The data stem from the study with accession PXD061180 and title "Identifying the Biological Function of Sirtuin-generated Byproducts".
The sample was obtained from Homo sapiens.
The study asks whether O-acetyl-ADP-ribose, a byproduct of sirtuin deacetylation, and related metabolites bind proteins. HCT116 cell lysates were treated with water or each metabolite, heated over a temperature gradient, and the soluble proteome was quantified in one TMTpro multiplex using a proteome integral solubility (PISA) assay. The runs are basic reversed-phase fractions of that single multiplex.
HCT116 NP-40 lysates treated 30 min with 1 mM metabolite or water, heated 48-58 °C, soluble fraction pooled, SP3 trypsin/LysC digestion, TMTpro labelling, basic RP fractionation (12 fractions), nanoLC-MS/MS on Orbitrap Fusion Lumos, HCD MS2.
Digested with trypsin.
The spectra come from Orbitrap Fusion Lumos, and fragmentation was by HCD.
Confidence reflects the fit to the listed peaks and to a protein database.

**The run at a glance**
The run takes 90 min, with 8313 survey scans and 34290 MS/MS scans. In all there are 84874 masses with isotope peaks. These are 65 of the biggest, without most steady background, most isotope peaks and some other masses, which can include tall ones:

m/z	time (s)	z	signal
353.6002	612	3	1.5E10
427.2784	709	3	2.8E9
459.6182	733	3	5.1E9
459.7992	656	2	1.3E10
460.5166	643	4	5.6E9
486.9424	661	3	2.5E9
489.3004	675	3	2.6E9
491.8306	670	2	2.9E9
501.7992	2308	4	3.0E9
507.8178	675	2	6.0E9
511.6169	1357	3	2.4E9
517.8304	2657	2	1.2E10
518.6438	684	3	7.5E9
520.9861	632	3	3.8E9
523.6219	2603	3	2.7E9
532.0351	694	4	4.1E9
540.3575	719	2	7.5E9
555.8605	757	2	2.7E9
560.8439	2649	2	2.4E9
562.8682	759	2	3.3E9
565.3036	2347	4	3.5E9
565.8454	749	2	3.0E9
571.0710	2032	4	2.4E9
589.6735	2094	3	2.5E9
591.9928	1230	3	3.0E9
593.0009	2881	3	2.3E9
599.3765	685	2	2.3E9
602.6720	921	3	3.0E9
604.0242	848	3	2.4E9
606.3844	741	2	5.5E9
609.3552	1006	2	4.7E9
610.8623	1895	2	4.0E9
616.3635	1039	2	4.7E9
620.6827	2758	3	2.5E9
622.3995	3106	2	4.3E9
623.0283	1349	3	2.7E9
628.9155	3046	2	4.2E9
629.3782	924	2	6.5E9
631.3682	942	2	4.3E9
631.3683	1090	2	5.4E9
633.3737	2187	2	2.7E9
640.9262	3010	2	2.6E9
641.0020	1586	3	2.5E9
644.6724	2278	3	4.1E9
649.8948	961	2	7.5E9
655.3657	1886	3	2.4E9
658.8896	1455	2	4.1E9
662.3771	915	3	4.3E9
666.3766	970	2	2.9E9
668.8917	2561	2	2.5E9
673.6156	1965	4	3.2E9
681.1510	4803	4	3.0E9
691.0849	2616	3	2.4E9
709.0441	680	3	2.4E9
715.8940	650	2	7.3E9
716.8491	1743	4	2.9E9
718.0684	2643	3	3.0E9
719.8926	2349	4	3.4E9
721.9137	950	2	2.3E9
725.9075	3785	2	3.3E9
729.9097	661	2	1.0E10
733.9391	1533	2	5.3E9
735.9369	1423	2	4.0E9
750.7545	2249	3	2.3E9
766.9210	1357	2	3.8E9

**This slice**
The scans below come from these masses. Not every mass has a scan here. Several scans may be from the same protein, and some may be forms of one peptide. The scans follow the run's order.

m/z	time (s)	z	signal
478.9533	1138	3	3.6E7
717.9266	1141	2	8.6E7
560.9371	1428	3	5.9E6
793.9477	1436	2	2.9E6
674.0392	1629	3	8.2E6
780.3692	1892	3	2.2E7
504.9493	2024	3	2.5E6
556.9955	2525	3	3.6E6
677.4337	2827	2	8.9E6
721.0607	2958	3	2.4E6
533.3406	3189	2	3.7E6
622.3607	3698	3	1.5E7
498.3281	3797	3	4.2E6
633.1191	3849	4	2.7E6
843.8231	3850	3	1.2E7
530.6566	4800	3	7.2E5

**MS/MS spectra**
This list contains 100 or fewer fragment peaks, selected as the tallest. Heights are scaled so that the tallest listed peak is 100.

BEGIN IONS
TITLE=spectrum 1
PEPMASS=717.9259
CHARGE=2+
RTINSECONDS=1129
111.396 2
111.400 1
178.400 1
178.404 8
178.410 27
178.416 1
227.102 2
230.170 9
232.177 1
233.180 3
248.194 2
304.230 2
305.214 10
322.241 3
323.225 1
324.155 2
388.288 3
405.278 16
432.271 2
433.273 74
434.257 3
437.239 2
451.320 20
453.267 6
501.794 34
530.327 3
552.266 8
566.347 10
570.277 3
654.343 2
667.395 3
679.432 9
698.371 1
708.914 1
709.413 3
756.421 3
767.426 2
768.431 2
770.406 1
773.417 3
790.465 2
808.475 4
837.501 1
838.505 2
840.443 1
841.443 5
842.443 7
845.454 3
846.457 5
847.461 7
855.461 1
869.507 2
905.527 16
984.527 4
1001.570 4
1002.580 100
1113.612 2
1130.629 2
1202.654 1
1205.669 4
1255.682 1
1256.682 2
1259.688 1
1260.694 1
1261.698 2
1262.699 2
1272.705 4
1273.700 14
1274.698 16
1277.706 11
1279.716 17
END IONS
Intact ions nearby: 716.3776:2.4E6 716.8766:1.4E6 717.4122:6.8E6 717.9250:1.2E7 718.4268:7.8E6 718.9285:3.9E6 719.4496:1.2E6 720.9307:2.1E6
Ions assigned:
451.320: y1 +K[TMTpro]
566.347: y2 +D
679.432: y3 +I
808.475: y4 +E
905.527: y5 +P
453.267: y5 2+
1002.580: y6 +P
501.794: y6 2+
433.273: b1 +[TMTpro]-Q
530.327: b2 +P
756.421: b4 +PE
869.507: b5 +I
984.527: b6 +D
790.465: y4-H2O
405.278: a1
709.413: precursor-NH3 2+
227.102: internal-PE
324.155: internal-PPE
437.239: internal-PPEI
552.266: internal-PPEID
305.214: intact tag
Interpretation: [TMTpro]-QPPEIDK[TMTpro] (confident, 99%)
Source protein: Protein LYRIC (MTDH, Q86UE4)

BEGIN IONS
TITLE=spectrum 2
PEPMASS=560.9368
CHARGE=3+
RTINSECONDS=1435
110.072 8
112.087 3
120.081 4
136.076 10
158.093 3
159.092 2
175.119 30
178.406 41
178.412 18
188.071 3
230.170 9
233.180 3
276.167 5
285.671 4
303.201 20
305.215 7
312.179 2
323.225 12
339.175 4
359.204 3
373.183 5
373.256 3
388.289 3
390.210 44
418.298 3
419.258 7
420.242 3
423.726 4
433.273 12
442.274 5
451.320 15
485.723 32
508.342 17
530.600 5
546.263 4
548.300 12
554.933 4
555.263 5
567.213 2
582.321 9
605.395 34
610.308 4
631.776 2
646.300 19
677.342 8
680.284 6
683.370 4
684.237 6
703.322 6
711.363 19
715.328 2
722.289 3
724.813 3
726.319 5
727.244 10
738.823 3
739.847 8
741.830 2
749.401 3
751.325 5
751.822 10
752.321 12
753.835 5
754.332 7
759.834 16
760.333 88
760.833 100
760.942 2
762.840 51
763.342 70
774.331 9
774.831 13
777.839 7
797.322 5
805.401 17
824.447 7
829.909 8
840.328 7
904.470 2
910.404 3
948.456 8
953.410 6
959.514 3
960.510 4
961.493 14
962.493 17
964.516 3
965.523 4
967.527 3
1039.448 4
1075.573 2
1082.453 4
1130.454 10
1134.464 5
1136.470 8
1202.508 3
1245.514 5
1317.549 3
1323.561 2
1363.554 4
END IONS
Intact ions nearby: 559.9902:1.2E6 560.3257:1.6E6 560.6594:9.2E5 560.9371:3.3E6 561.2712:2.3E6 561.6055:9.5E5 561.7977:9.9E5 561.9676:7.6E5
Ions assigned: none
Interpretation: unidentified

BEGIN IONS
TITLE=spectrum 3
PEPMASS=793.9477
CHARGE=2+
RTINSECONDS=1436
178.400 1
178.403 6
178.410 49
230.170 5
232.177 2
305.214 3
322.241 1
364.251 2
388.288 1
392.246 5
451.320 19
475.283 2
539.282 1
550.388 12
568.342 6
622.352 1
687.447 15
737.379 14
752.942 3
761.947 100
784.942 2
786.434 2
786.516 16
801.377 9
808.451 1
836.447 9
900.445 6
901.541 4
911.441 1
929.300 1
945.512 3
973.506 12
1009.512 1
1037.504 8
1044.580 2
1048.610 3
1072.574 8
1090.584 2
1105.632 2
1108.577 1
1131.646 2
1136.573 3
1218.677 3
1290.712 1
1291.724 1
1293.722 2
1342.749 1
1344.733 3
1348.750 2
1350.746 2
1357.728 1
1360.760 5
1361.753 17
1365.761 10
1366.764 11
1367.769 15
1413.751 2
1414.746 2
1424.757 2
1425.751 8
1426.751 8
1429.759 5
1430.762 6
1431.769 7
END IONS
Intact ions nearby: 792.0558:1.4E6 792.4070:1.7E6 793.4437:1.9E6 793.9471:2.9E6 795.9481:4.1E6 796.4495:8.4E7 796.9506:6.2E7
Ions assigned:
451.320: y1 +K[TMTpro]
550.388: y2 +V
687.447: y3 +H
786.516: y4 +V
901.541: y5 +D
1048.610: y6 +F
392.246: b1 +[TMTpro]-S
539.282: b2 +M[Oxidation]
801.377: b4 +FD
900.445: b5 +V
1037.504: b6 +H
1136.573: b7 +V
1131.646: y7-CH4SO
475.283: b2-CH4SO
622.352: b3-CH4SO
737.379: b4-CH4SO
836.447: b5-CH4SO
973.506: b6-CH4SO
1072.574: b7-CH4SO
364.251: a1
1009.512: a6
1108.577: a7
761.947: precursor-CH4SO 2+
784.942: precursor-H2O 2+
305.214: intact tag
Interpretation: [TMTpro]-SM[Oxidation]FDVHVK[TMTpro] (confident, 99%)
Source protein: Glycogen phosphorylase, brain form (PYGB, P11216)

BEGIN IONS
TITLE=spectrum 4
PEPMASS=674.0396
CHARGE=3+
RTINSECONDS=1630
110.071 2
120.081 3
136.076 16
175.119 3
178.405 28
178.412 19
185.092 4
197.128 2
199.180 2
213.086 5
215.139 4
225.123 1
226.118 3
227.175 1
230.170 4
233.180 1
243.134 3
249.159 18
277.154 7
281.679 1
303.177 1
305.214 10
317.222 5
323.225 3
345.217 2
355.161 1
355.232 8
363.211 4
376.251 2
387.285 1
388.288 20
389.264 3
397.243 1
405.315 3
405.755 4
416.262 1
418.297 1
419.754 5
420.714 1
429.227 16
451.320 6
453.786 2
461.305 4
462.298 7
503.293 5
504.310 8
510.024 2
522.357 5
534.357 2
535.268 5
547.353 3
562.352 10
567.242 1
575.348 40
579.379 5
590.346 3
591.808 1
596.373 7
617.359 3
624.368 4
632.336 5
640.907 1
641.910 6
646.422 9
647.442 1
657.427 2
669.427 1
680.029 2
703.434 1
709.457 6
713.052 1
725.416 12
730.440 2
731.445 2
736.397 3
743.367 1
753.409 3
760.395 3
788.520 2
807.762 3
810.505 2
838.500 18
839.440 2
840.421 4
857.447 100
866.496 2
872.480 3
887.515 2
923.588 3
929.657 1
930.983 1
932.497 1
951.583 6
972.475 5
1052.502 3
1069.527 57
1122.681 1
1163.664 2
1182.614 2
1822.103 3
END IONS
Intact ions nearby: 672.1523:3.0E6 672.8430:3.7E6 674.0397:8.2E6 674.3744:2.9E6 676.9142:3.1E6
Ions assigned:
175.119: y1 +R
303.177: y2 +Q
416.262: y3 +I
503.293: y4 +S
632.336: y5 +E
760.395: y6 +Q
857.447: y7 +P
429.227: y7 2+
972.475: y8 +D
1069.527: y9 +P
535.268: y9 2+
1182.614: y10 +L
591.808: y10 2+
872.480: y12 2+ +K[TMTpro]E
277.154: b2 +LY
709.457: b3 +K[TMTpro]
355.232: b3 2+
838.500: b4 +E
419.754: b4 2+
951.583: b5 +L
1163.664: b7 +PD
743.367: y6-NH3
839.440: y7-H2O
840.421: y7-NH3
420.714: y7-NH3 2+
1052.502: y9-NH3
249.159: a2
810.505: a4
923.588: a5
185.092: internal-PD-CO
213.086: internal-PD
215.139: internal-EL-CO
225.123: internal-EL-H2O
226.118: internal-PQ
243.134: internal-EL
355.161: internal-PQE
534.357: internal-K[TMTpro]E-CO
562.352: internal-K[TMTpro]E
567.242: internal-PDPQE
596.373: internal-YK[TMTpro]
725.416: internal-YK[TMTpro]E
136.076: Y immonium
305.214: intact tag
Interpretation: LYK[TMTpro]ELPDPQESIQR (confident, 99%)
Source protein: Serotransferrin (TF, Q29443, Bos taurus), a common contaminant

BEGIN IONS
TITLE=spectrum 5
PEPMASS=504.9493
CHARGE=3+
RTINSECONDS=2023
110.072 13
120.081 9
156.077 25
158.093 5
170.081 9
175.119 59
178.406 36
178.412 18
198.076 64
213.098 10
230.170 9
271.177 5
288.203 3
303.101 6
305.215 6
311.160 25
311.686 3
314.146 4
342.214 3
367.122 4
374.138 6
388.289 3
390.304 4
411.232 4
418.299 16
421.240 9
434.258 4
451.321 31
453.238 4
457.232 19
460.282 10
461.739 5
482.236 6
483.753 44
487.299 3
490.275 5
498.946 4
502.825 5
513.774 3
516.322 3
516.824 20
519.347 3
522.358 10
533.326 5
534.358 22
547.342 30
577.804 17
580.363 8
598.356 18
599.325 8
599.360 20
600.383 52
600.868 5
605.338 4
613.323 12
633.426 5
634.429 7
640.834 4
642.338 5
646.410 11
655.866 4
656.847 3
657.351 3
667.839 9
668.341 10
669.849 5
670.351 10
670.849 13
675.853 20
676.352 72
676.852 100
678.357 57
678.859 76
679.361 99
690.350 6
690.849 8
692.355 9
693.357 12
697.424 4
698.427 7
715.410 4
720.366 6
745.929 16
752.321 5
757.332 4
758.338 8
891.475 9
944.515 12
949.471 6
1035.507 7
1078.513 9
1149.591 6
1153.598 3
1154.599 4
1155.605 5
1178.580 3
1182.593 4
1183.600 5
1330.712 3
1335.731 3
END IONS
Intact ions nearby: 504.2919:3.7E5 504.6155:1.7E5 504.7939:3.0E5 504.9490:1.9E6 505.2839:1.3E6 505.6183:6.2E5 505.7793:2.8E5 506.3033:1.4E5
Ions assigned:
175.119: y1 +R
288.203: y2 +L
487.299: y4 +QA
600.383: y5 +I
483.753: y8 2+ +TQD[Cation:Na]
418.299: b1 +[TMTpro]-I
547.342: b2 +E
1154.599: b7
158.093: y1-NH3
271.177: y2-NH3
342.214: y3-NH3
720.366: y6-NH3
949.471: y8-NH3
1078.513: y9-NH3
390.304: a1
519.347: a2
498.946: precursor-H2O 3+
305.215: intact tag
1155.605: b7 isotope
Interpretation: [TMTpro]-IETQDIQALR and a sodium ion in place of a proton (+21.982 Da), position not fixed by the fragments (fairly confident, 90%)
Source protein: NAD-dependent malic enzyme, mitochondrial (ME2, P23368)

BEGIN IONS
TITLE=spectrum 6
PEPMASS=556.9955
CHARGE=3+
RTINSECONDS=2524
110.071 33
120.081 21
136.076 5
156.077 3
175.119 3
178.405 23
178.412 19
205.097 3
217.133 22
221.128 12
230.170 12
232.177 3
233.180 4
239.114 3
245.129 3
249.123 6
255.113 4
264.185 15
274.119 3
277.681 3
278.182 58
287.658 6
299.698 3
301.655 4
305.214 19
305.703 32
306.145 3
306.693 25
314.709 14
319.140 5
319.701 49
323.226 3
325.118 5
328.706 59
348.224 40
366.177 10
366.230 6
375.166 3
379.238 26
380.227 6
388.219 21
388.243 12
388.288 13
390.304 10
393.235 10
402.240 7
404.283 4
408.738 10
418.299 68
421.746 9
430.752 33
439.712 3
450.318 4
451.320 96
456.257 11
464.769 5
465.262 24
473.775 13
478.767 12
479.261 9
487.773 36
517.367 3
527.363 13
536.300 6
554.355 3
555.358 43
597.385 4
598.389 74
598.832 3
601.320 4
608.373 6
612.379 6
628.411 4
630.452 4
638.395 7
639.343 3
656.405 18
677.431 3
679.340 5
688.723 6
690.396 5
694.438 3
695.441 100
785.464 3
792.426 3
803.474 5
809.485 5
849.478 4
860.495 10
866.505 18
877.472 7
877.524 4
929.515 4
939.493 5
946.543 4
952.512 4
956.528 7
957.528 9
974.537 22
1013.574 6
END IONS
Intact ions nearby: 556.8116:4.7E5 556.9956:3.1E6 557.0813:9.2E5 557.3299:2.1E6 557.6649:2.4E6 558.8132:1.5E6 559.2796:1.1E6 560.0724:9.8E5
Ions assigned:
451.320: y1 +K[TMTpro]
598.389: y2 +F
299.698: y2 2+
695.441: y3 +P
348.224: y3 2+
809.485: y4 +N
866.505: y5 +G
1013.574: y6 +F
418.299: b1 +[TMTpro]-L
555.358: b2 +H
278.182: b2 2+
656.405: b3 +T
328.706: b3 2+
803.474: b4 +F
402.240: b4 2+
860.495: b5 +G
430.752: b5 2+
974.537: b6 +N
487.773: b6 2+
536.300: b7 2+ +P
677.431: y3-H2O
849.478: y5-NH3
638.395: b3-H2O
319.701: b3-H2O 2+
785.464: b4-H2O
393.235: b4-H2O 2+
421.746: b5-H2O 2+
956.528: b6-H2O
478.767: b6-H2O 2+
479.261: b6-NH3 2+
601.320: b8-NH3 2+
390.304: a1
527.363: a2
628.411: a3
946.543: a6
205.097: internal-FG
217.133: internal-PF-CO
221.128: internal-TF-CO
239.114: internal-HT
245.129: internal-PF
249.123: internal-TF
306.145: internal-TFG
319.140: internal-FGN
110.071: H immonium
120.081: F immonium
305.214: intact tag
957.528: b6-H2O isotope
Interpretation: [TMTpro]-LHTFGNPFK[TMTpro] (confident, 99%)
Source protein: Integrator complex subunit 6-like (INTS6L, Q5JSJ4) (or a close relative)

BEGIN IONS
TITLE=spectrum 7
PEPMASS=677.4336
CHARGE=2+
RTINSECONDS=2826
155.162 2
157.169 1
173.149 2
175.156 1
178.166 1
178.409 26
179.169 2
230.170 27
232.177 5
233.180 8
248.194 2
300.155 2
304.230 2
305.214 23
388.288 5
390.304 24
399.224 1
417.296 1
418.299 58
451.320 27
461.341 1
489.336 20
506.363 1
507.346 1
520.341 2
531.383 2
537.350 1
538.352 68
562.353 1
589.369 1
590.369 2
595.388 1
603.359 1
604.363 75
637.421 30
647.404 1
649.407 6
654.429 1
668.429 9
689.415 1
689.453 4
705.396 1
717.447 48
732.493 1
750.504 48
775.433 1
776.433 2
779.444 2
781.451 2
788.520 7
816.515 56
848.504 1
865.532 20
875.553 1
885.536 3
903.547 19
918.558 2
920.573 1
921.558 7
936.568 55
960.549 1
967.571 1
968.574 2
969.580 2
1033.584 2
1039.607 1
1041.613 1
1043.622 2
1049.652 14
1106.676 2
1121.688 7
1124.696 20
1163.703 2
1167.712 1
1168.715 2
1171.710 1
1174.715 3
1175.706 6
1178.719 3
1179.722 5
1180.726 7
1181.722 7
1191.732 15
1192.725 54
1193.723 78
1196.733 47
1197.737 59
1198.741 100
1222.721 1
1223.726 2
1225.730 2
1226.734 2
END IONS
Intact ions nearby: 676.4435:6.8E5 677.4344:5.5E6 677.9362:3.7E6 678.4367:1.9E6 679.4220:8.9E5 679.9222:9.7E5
Ions assigned:
451.320: y1 +K[TMTpro]
538.352: y2 +S
637.421: y3 +V
750.504: y4 +L
865.532: y5 +D
936.568: y6 +A
418.299: b1 +[TMTpro]-I
489.336: b2 +A
604.363: b3 +D
717.447: b4 +L
816.515: b5 +V
903.547: b6 +S
520.341: y2-H2O
732.493: y4-H2O
848.504: y5-NH3
918.558: y6-H2O
885.536: b6-H2O
390.304: a1
461.341: a2
689.453: a4
788.520: a5
875.553: a6
668.429: precursor-H2O 2+
300.155: internal-ADL
399.224: internal-ADLV
305.214: intact tag
Interpretation: [TMTpro]-IADLVSK[TMTpro] (confident, 99%)
Source protein: General transcription and DNA repair factor IIH helicase subunit XPD (ERCC2, P18074)

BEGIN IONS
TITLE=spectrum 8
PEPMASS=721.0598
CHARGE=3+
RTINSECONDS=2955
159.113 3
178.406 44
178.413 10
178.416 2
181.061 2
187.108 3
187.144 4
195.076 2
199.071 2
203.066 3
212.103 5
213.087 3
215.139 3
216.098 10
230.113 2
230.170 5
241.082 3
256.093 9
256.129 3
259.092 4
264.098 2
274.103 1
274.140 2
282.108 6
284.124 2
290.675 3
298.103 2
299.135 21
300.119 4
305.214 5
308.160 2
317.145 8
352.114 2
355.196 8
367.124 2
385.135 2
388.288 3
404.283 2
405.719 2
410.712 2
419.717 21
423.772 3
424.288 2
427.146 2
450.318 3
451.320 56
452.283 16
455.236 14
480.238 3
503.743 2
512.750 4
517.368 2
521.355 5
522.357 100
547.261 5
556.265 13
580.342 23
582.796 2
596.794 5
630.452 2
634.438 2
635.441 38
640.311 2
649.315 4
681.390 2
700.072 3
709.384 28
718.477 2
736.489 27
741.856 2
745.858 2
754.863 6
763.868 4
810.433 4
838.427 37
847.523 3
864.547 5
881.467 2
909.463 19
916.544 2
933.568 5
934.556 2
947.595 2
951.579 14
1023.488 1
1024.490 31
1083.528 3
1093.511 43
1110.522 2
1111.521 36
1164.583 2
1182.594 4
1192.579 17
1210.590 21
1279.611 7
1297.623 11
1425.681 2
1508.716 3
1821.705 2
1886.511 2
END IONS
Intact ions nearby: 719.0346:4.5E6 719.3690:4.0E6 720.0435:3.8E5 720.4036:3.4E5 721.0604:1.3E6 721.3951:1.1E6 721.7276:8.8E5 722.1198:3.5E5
Ions assigned:
451.320: y1 +K[TMTpro]
522.357: y2 +A
635.441: y3 +L
736.489: y4 +T
864.547: y5 +Q
951.579: y6 +S
452.283: b1 +[TMTpro]-F
580.342: b2 +Q
709.384: b3 +E
838.427: b4 +E
909.463: b5 +A
1024.490: b6 +D
1111.521: b7 +S
1210.590: b8 +V
1297.623: b9 +S
1425.681: b10 +Q
718.477: y4-H2O
847.523: y5-NH3
423.772: y5-H2O 2+
933.568: y6-H2O
934.556: y6-NH3
1093.511: b7-H2O
1192.579: b8-H2O
1279.611: b9-H2O
1508.716: b11-H2O
424.288: a1
681.390: a3
810.433: a4
881.467: a5
1083.528: a7
1182.594: a8
159.113: internal-SV-CO
187.108: internal-SV
187.144: internal-TL-CO
203.066: internal-DS
212.103: internal-QT-H2O
215.139: internal-TL
216.098: internal-SQ
230.113: internal-QT
241.082: internal-EE-H2O
256.093: internal-ADS-H2O
256.129: internal-SVS-H2O
259.092: internal-EE
274.103: internal-ADS
274.140: internal-SVS
299.135: internal-SQT-H2O
317.145: internal-SQT
305.214: intact tag
Interpretation: [TMTpro]-FQEEADSVSQTLAK[TMTpro] (confident, 99%)
Source protein: Envoplakin (EVPL, Q92817)

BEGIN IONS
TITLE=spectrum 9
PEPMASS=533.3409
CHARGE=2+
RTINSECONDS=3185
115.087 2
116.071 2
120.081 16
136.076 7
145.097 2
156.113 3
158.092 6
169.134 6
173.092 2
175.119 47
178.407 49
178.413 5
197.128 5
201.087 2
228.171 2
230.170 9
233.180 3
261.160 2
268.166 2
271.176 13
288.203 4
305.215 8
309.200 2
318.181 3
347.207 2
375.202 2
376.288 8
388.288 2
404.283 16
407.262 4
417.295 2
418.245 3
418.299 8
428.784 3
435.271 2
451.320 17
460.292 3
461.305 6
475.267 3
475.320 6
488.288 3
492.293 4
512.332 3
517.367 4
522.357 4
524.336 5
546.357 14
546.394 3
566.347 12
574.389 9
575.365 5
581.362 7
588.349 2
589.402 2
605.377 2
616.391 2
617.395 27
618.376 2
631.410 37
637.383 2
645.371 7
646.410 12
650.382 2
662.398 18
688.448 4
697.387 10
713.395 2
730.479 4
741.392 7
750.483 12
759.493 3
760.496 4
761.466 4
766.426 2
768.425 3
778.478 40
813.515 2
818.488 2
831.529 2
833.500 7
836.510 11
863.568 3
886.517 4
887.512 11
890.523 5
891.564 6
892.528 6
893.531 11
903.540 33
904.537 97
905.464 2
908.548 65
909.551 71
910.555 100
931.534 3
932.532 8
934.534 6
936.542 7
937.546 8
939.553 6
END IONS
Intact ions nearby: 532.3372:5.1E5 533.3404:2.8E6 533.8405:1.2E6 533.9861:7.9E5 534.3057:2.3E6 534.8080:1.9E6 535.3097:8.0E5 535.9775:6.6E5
Ions assigned:
175.119: y1 +R
288.203: y2 +L
435.271: y3 +F
492.293: y4 +G
605.377: y5 +L
662.398: y6 +G
404.283: b1 +[TMTpro]-V
461.305: b2 +G
574.389: b3 +L
631.410: b4 +G
778.478: b5 +F
891.564: b6 +L
158.092: y1-NH3
271.176: y2-NH3
418.245: y3-NH3
475.267: y4-NH3
588.349: y5-NH3
645.371: y6-NH3
376.288: a1
546.394: a3
750.483: a5
863.568: a6
524.336: precursor-H2O 2+
318.181: internal-LGF
375.202: internal-GLGF
120.081: F immonium
305.215: intact tag
Interpretation: [TMTpro]-VGLGFLR (confident, 99%)
Source protein: Protein LYRIC (MTDH, Q86UE4)

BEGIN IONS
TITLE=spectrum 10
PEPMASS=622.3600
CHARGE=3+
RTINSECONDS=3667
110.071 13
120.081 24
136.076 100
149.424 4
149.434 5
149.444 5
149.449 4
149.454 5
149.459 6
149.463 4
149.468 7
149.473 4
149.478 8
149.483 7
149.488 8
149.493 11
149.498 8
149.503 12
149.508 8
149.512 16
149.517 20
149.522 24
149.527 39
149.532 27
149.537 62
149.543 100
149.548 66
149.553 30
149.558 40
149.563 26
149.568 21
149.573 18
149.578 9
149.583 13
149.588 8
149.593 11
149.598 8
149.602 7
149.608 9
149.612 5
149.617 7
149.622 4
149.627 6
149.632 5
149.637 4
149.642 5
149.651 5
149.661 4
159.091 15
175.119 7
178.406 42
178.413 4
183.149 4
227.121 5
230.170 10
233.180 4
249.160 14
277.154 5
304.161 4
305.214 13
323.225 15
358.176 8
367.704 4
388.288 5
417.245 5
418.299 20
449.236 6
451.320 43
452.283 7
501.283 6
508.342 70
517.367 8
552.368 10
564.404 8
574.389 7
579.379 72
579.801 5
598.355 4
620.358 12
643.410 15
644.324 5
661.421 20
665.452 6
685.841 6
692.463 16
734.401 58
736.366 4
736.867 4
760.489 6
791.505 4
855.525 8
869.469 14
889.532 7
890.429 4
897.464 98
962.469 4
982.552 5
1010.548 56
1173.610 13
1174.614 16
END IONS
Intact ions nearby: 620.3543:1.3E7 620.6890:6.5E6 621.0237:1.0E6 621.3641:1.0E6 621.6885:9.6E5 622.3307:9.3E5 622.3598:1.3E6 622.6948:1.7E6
Ions assigned:
451.320: y1 +K[TMTpro]
508.342: y2 +G
579.379: y3 +A
692.463: y4 +I
855.525: y5 +Y
620.358: b3 +[TMTpro]-SLD
734.401: b5 +GG
897.464: b6 +Y
1010.548: b7 +L
1173.610: b8 +Y
869.469: a6
982.552: a7
136.076: Y immonium
305.214: intact tag
1174.614: b8 isotope
Interpretation: [TMTpro]-SLDGGYLYIAGK[TMTpro] (confident, 98%)
Source protein: Serotransferrin (TF, Q29443, Bos taurus), a common contaminant

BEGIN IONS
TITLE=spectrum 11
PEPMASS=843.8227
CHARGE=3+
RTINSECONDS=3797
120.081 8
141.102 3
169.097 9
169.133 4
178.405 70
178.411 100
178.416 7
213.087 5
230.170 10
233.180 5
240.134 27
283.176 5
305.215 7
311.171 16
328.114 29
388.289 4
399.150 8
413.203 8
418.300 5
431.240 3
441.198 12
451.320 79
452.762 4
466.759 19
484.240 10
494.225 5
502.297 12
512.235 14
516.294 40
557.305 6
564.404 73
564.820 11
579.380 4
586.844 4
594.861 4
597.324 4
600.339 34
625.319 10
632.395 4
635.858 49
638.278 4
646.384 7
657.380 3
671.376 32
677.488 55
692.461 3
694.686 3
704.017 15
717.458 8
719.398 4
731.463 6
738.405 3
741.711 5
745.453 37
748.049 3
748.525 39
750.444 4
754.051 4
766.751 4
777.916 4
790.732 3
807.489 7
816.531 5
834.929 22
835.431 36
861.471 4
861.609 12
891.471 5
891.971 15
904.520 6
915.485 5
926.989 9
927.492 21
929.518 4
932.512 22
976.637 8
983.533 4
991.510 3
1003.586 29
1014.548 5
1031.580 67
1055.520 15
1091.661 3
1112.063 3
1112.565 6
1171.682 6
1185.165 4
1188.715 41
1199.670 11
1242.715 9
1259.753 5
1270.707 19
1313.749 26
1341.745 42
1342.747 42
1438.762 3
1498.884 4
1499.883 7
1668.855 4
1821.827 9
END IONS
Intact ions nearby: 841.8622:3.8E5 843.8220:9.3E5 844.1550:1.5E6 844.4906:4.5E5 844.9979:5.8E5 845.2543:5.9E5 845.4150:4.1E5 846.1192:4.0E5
Ions assigned:
451.320: y1 +K[TMTpro]
564.404: y2 +L
677.488: y3 +L
748.525: y4 +A
861.609: y5 +L
976.637: y6 +D
1091.661: y7 +D
1188.715: y8 +P
594.861: y8 2+
1259.753: y9 +A
1498.884: y12 +PAA
719.398: b3 +[TMTpro]-REE
861.471: b5 +AA
431.240: b5 2+
932.512: b6 +A
466.759: b6 2+
1031.580: b7 +V
516.294: b7 2+
564.820: b8 2+ +P
1199.670: b9 +A
600.339: b9 2+
1270.707: b10 +A
635.858: b10 2+
1341.745: b11 +A
671.376: b11 2+
1668.855: b14 +PDD
834.929: b14 2+
891.471: b15 2+ +L
926.989: b16 2+ +A
983.533: b17 2+ +L
1171.682: y8-NH3
1242.715: y9-NH3
657.380: y10-NH3 2+
915.485: b6-NH3
1014.548: b7-NH3
904.520: a6
1003.586: a7
1313.749: a11
141.102: internal-PA-CO
169.097: internal-PA
213.087: internal-PD
240.134: internal-PAA
311.171: internal-PAAA
328.114: internal-PDD
399.150: internal-APDD
441.198: internal-PDDL
512.235: internal-PDDLA
625.319: internal-PDDLAL
305.215: intact tag
835.431: b14 2+ isotope
1342.747: b11 isotope
Interpretation: [TMTpro]-REEAAAVPAAAPDDLALLK[TMTpro] (confident, 99%)
Source protein: Protein LYRIC (MTDH, Q86UE4)

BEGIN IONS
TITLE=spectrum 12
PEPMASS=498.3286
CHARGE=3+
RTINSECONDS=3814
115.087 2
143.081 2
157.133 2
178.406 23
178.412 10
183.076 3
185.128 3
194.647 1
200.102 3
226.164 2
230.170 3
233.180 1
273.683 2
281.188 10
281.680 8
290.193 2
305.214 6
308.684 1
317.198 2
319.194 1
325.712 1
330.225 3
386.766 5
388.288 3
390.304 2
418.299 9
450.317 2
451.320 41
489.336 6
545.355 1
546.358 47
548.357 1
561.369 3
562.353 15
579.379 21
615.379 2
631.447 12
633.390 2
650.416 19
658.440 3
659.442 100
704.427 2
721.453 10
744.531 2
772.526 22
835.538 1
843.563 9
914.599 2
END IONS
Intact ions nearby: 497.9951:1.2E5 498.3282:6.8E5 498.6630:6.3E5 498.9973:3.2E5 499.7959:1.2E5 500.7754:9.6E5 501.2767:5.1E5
Ions assigned:
451.320: y1 +K[TMTpro]
226.164: y1 2+
579.379: y2 +Q
290.193: y2 2+
650.416: y3 +A
325.712: y3 2+
721.453: y4 +A
418.299: b1 +[TMTpro]-L
489.336: b2 +A
546.358: b3 +G
659.442: b4 +L
772.526: b5 +L
843.563: b6 +A
914.599: b7 +A
561.369: y2-H2O
562.353: y2-NH3
281.680: y2-NH3 2+
633.390: y3-NH3
317.198: y3-NH3 2+
704.427: y4-NH3
390.304: a1
631.447: a4
744.531: a5
115.087: internal-AA-CO
143.081: internal-AA
157.133: internal-LA-CO
185.128: internal-LA
200.102: internal-AQ
305.214: intact tag
Interpretation: [TMTpro]-LAGLLAAQK[TMTpro] (confident, 99%)
Source protein: NAD-dependent malic enzyme, mitochondrial (ME2, P23368)

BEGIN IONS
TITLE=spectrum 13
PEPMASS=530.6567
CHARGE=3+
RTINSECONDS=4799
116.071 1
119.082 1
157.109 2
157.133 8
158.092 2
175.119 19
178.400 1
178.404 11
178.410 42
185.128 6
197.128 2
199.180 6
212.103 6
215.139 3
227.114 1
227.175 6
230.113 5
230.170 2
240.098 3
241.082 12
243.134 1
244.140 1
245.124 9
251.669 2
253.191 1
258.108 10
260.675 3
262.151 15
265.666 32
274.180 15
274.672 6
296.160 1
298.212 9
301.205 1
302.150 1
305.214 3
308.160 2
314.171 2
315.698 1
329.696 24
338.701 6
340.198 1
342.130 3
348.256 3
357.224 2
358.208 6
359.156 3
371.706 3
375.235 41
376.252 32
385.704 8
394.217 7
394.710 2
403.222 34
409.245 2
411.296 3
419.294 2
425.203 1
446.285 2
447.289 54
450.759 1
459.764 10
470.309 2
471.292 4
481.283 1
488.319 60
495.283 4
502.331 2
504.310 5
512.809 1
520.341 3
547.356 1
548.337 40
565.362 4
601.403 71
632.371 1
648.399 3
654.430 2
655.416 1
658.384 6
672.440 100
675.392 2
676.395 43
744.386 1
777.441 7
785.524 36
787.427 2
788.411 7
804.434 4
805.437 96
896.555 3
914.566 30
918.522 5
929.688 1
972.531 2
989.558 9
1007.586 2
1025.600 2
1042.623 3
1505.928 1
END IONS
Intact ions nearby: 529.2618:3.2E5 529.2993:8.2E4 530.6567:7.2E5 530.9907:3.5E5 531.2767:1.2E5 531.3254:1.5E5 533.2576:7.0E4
Ions assigned:
175.119: y1 +R
262.151: y2 +S
375.235: y3 +I
488.319: y4 +L
601.403: y5 +L
301.205: y5 2+
672.440: y6 +A
785.524: y7 +L
914.566: y8 +E
1042.623: y9 +Q
376.252: b1 +[TMTpro]-A
447.289: b2 +A
548.337: b3 +T
676.395: b4 +Q
805.437: b5 +E
918.522: b6 +L
989.558: b7 +A
157.109: y1-H2O
158.092: y1-NH3
244.140: y2-H2O
245.124: y2-NH3
357.224: y3-H2O
358.208: y3-NH3
470.309: y4-H2O
471.292: y4-NH3
654.430: y6-H2O
655.416: y6-NH3
896.555: y8-H2O
1025.600: y9-NH3
512.809: y9-H2O 2+
658.384: b4-H2O
787.427: b5-H2O
788.411: b5-NH3
972.531: b7-NH3
348.256: a1
419.294: a2
520.341: a3
648.399: a4
777.441: a5
157.133: internal-LA-CO
185.128: internal-LA
199.180: internal-LL-CO
212.103: internal-TQ-H2O
215.139: internal-EL-CO
227.175: internal-LL
230.113: internal-TQ
240.098: internal-QE-H2O
243.134: internal-EL
258.108: internal-QE
296.160: internal-ELA-H2O
298.212: internal-LAL
314.171: internal-ELA
359.156: internal-TQE
411.296: internal-LALL
305.214: intact tag
Interpretation: [TMTpro]-AATQELALLISR (confident, 99%)
Source protein: Envoplakin (EVPL, Q92817)

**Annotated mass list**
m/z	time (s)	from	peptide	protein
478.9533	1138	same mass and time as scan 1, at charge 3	[TMTpro]-QPPEIDK[TMTpro]	MTDH
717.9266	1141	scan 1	[TMTpro]-QPPEIDK[TMTpro]	MTDH
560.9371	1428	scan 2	unknown	-
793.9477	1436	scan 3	[TMTpro]-SM[Oxidation]FDVHVK[TMTpro]	PYGB
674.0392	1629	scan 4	LYK[TMTpro]ELPDPQESIQR	TF of Bos taurus, a contaminant
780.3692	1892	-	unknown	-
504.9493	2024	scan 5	[TMTpro]-IETQDIQALR, carrying a sodium ion in place of a proton (+21.982 Da) at an undetermined site	ME2
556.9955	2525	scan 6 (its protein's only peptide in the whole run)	[TMTpro]-LHTFGNPFK[TMTpro]	INTS6L (or a close relative) (rests on one peptide)
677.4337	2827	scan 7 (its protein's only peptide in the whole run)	[TMTpro]-IADLVSK[TMTpro]	ERCC2 (rests on one peptide)
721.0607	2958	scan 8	[TMTpro]-FQEEADSVSQTLAK[TMTpro]	EVPL
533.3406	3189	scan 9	[TMTpro]-VGLGFLR	MTDH
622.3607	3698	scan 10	[TMTpro]-SLDGGYLYIAGK[TMTpro]	TF of Bos taurus, a contaminant
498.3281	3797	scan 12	[TMTpro]-LAGLLAAQK[TMTpro]	ME2
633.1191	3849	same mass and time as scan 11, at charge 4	[TMTpro]-REEAAAVPAAAPDDLALLK[TMTpro]	MTDH
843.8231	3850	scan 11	[TMTpro]-REEAAAVPAAAPDDLALLK[TMTpro]	MTDH
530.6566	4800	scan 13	[TMTpro]-AATQELALLISR	EVPL

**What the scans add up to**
- Scans 1, 9 and 11: 3 peptides of Protein LYRIC (MTDH, Q86UE4). These scans cover residues 27-33, 89-107 and 151-157 of its 582 residues.
- Scans 4 and 10: 2 peptides of Serotransferrin (TF, Q29443, Bos taurus), a common contaminant. These scans cover residues 153-166 and 412-423 of its 704 residues.
- Scans 5 and 12: 2 peptides of NAD-dependent malic enzyme, mitochondrial (ME2, P23368). These scans cover residues 58-67 and 288-296 of its 584 residues.
- Scans 8 and 13: 2 peptides of Envoplakin (EVPL, Q92817). These scans cover residues 34-45 and 338-351 of its 2033 residues.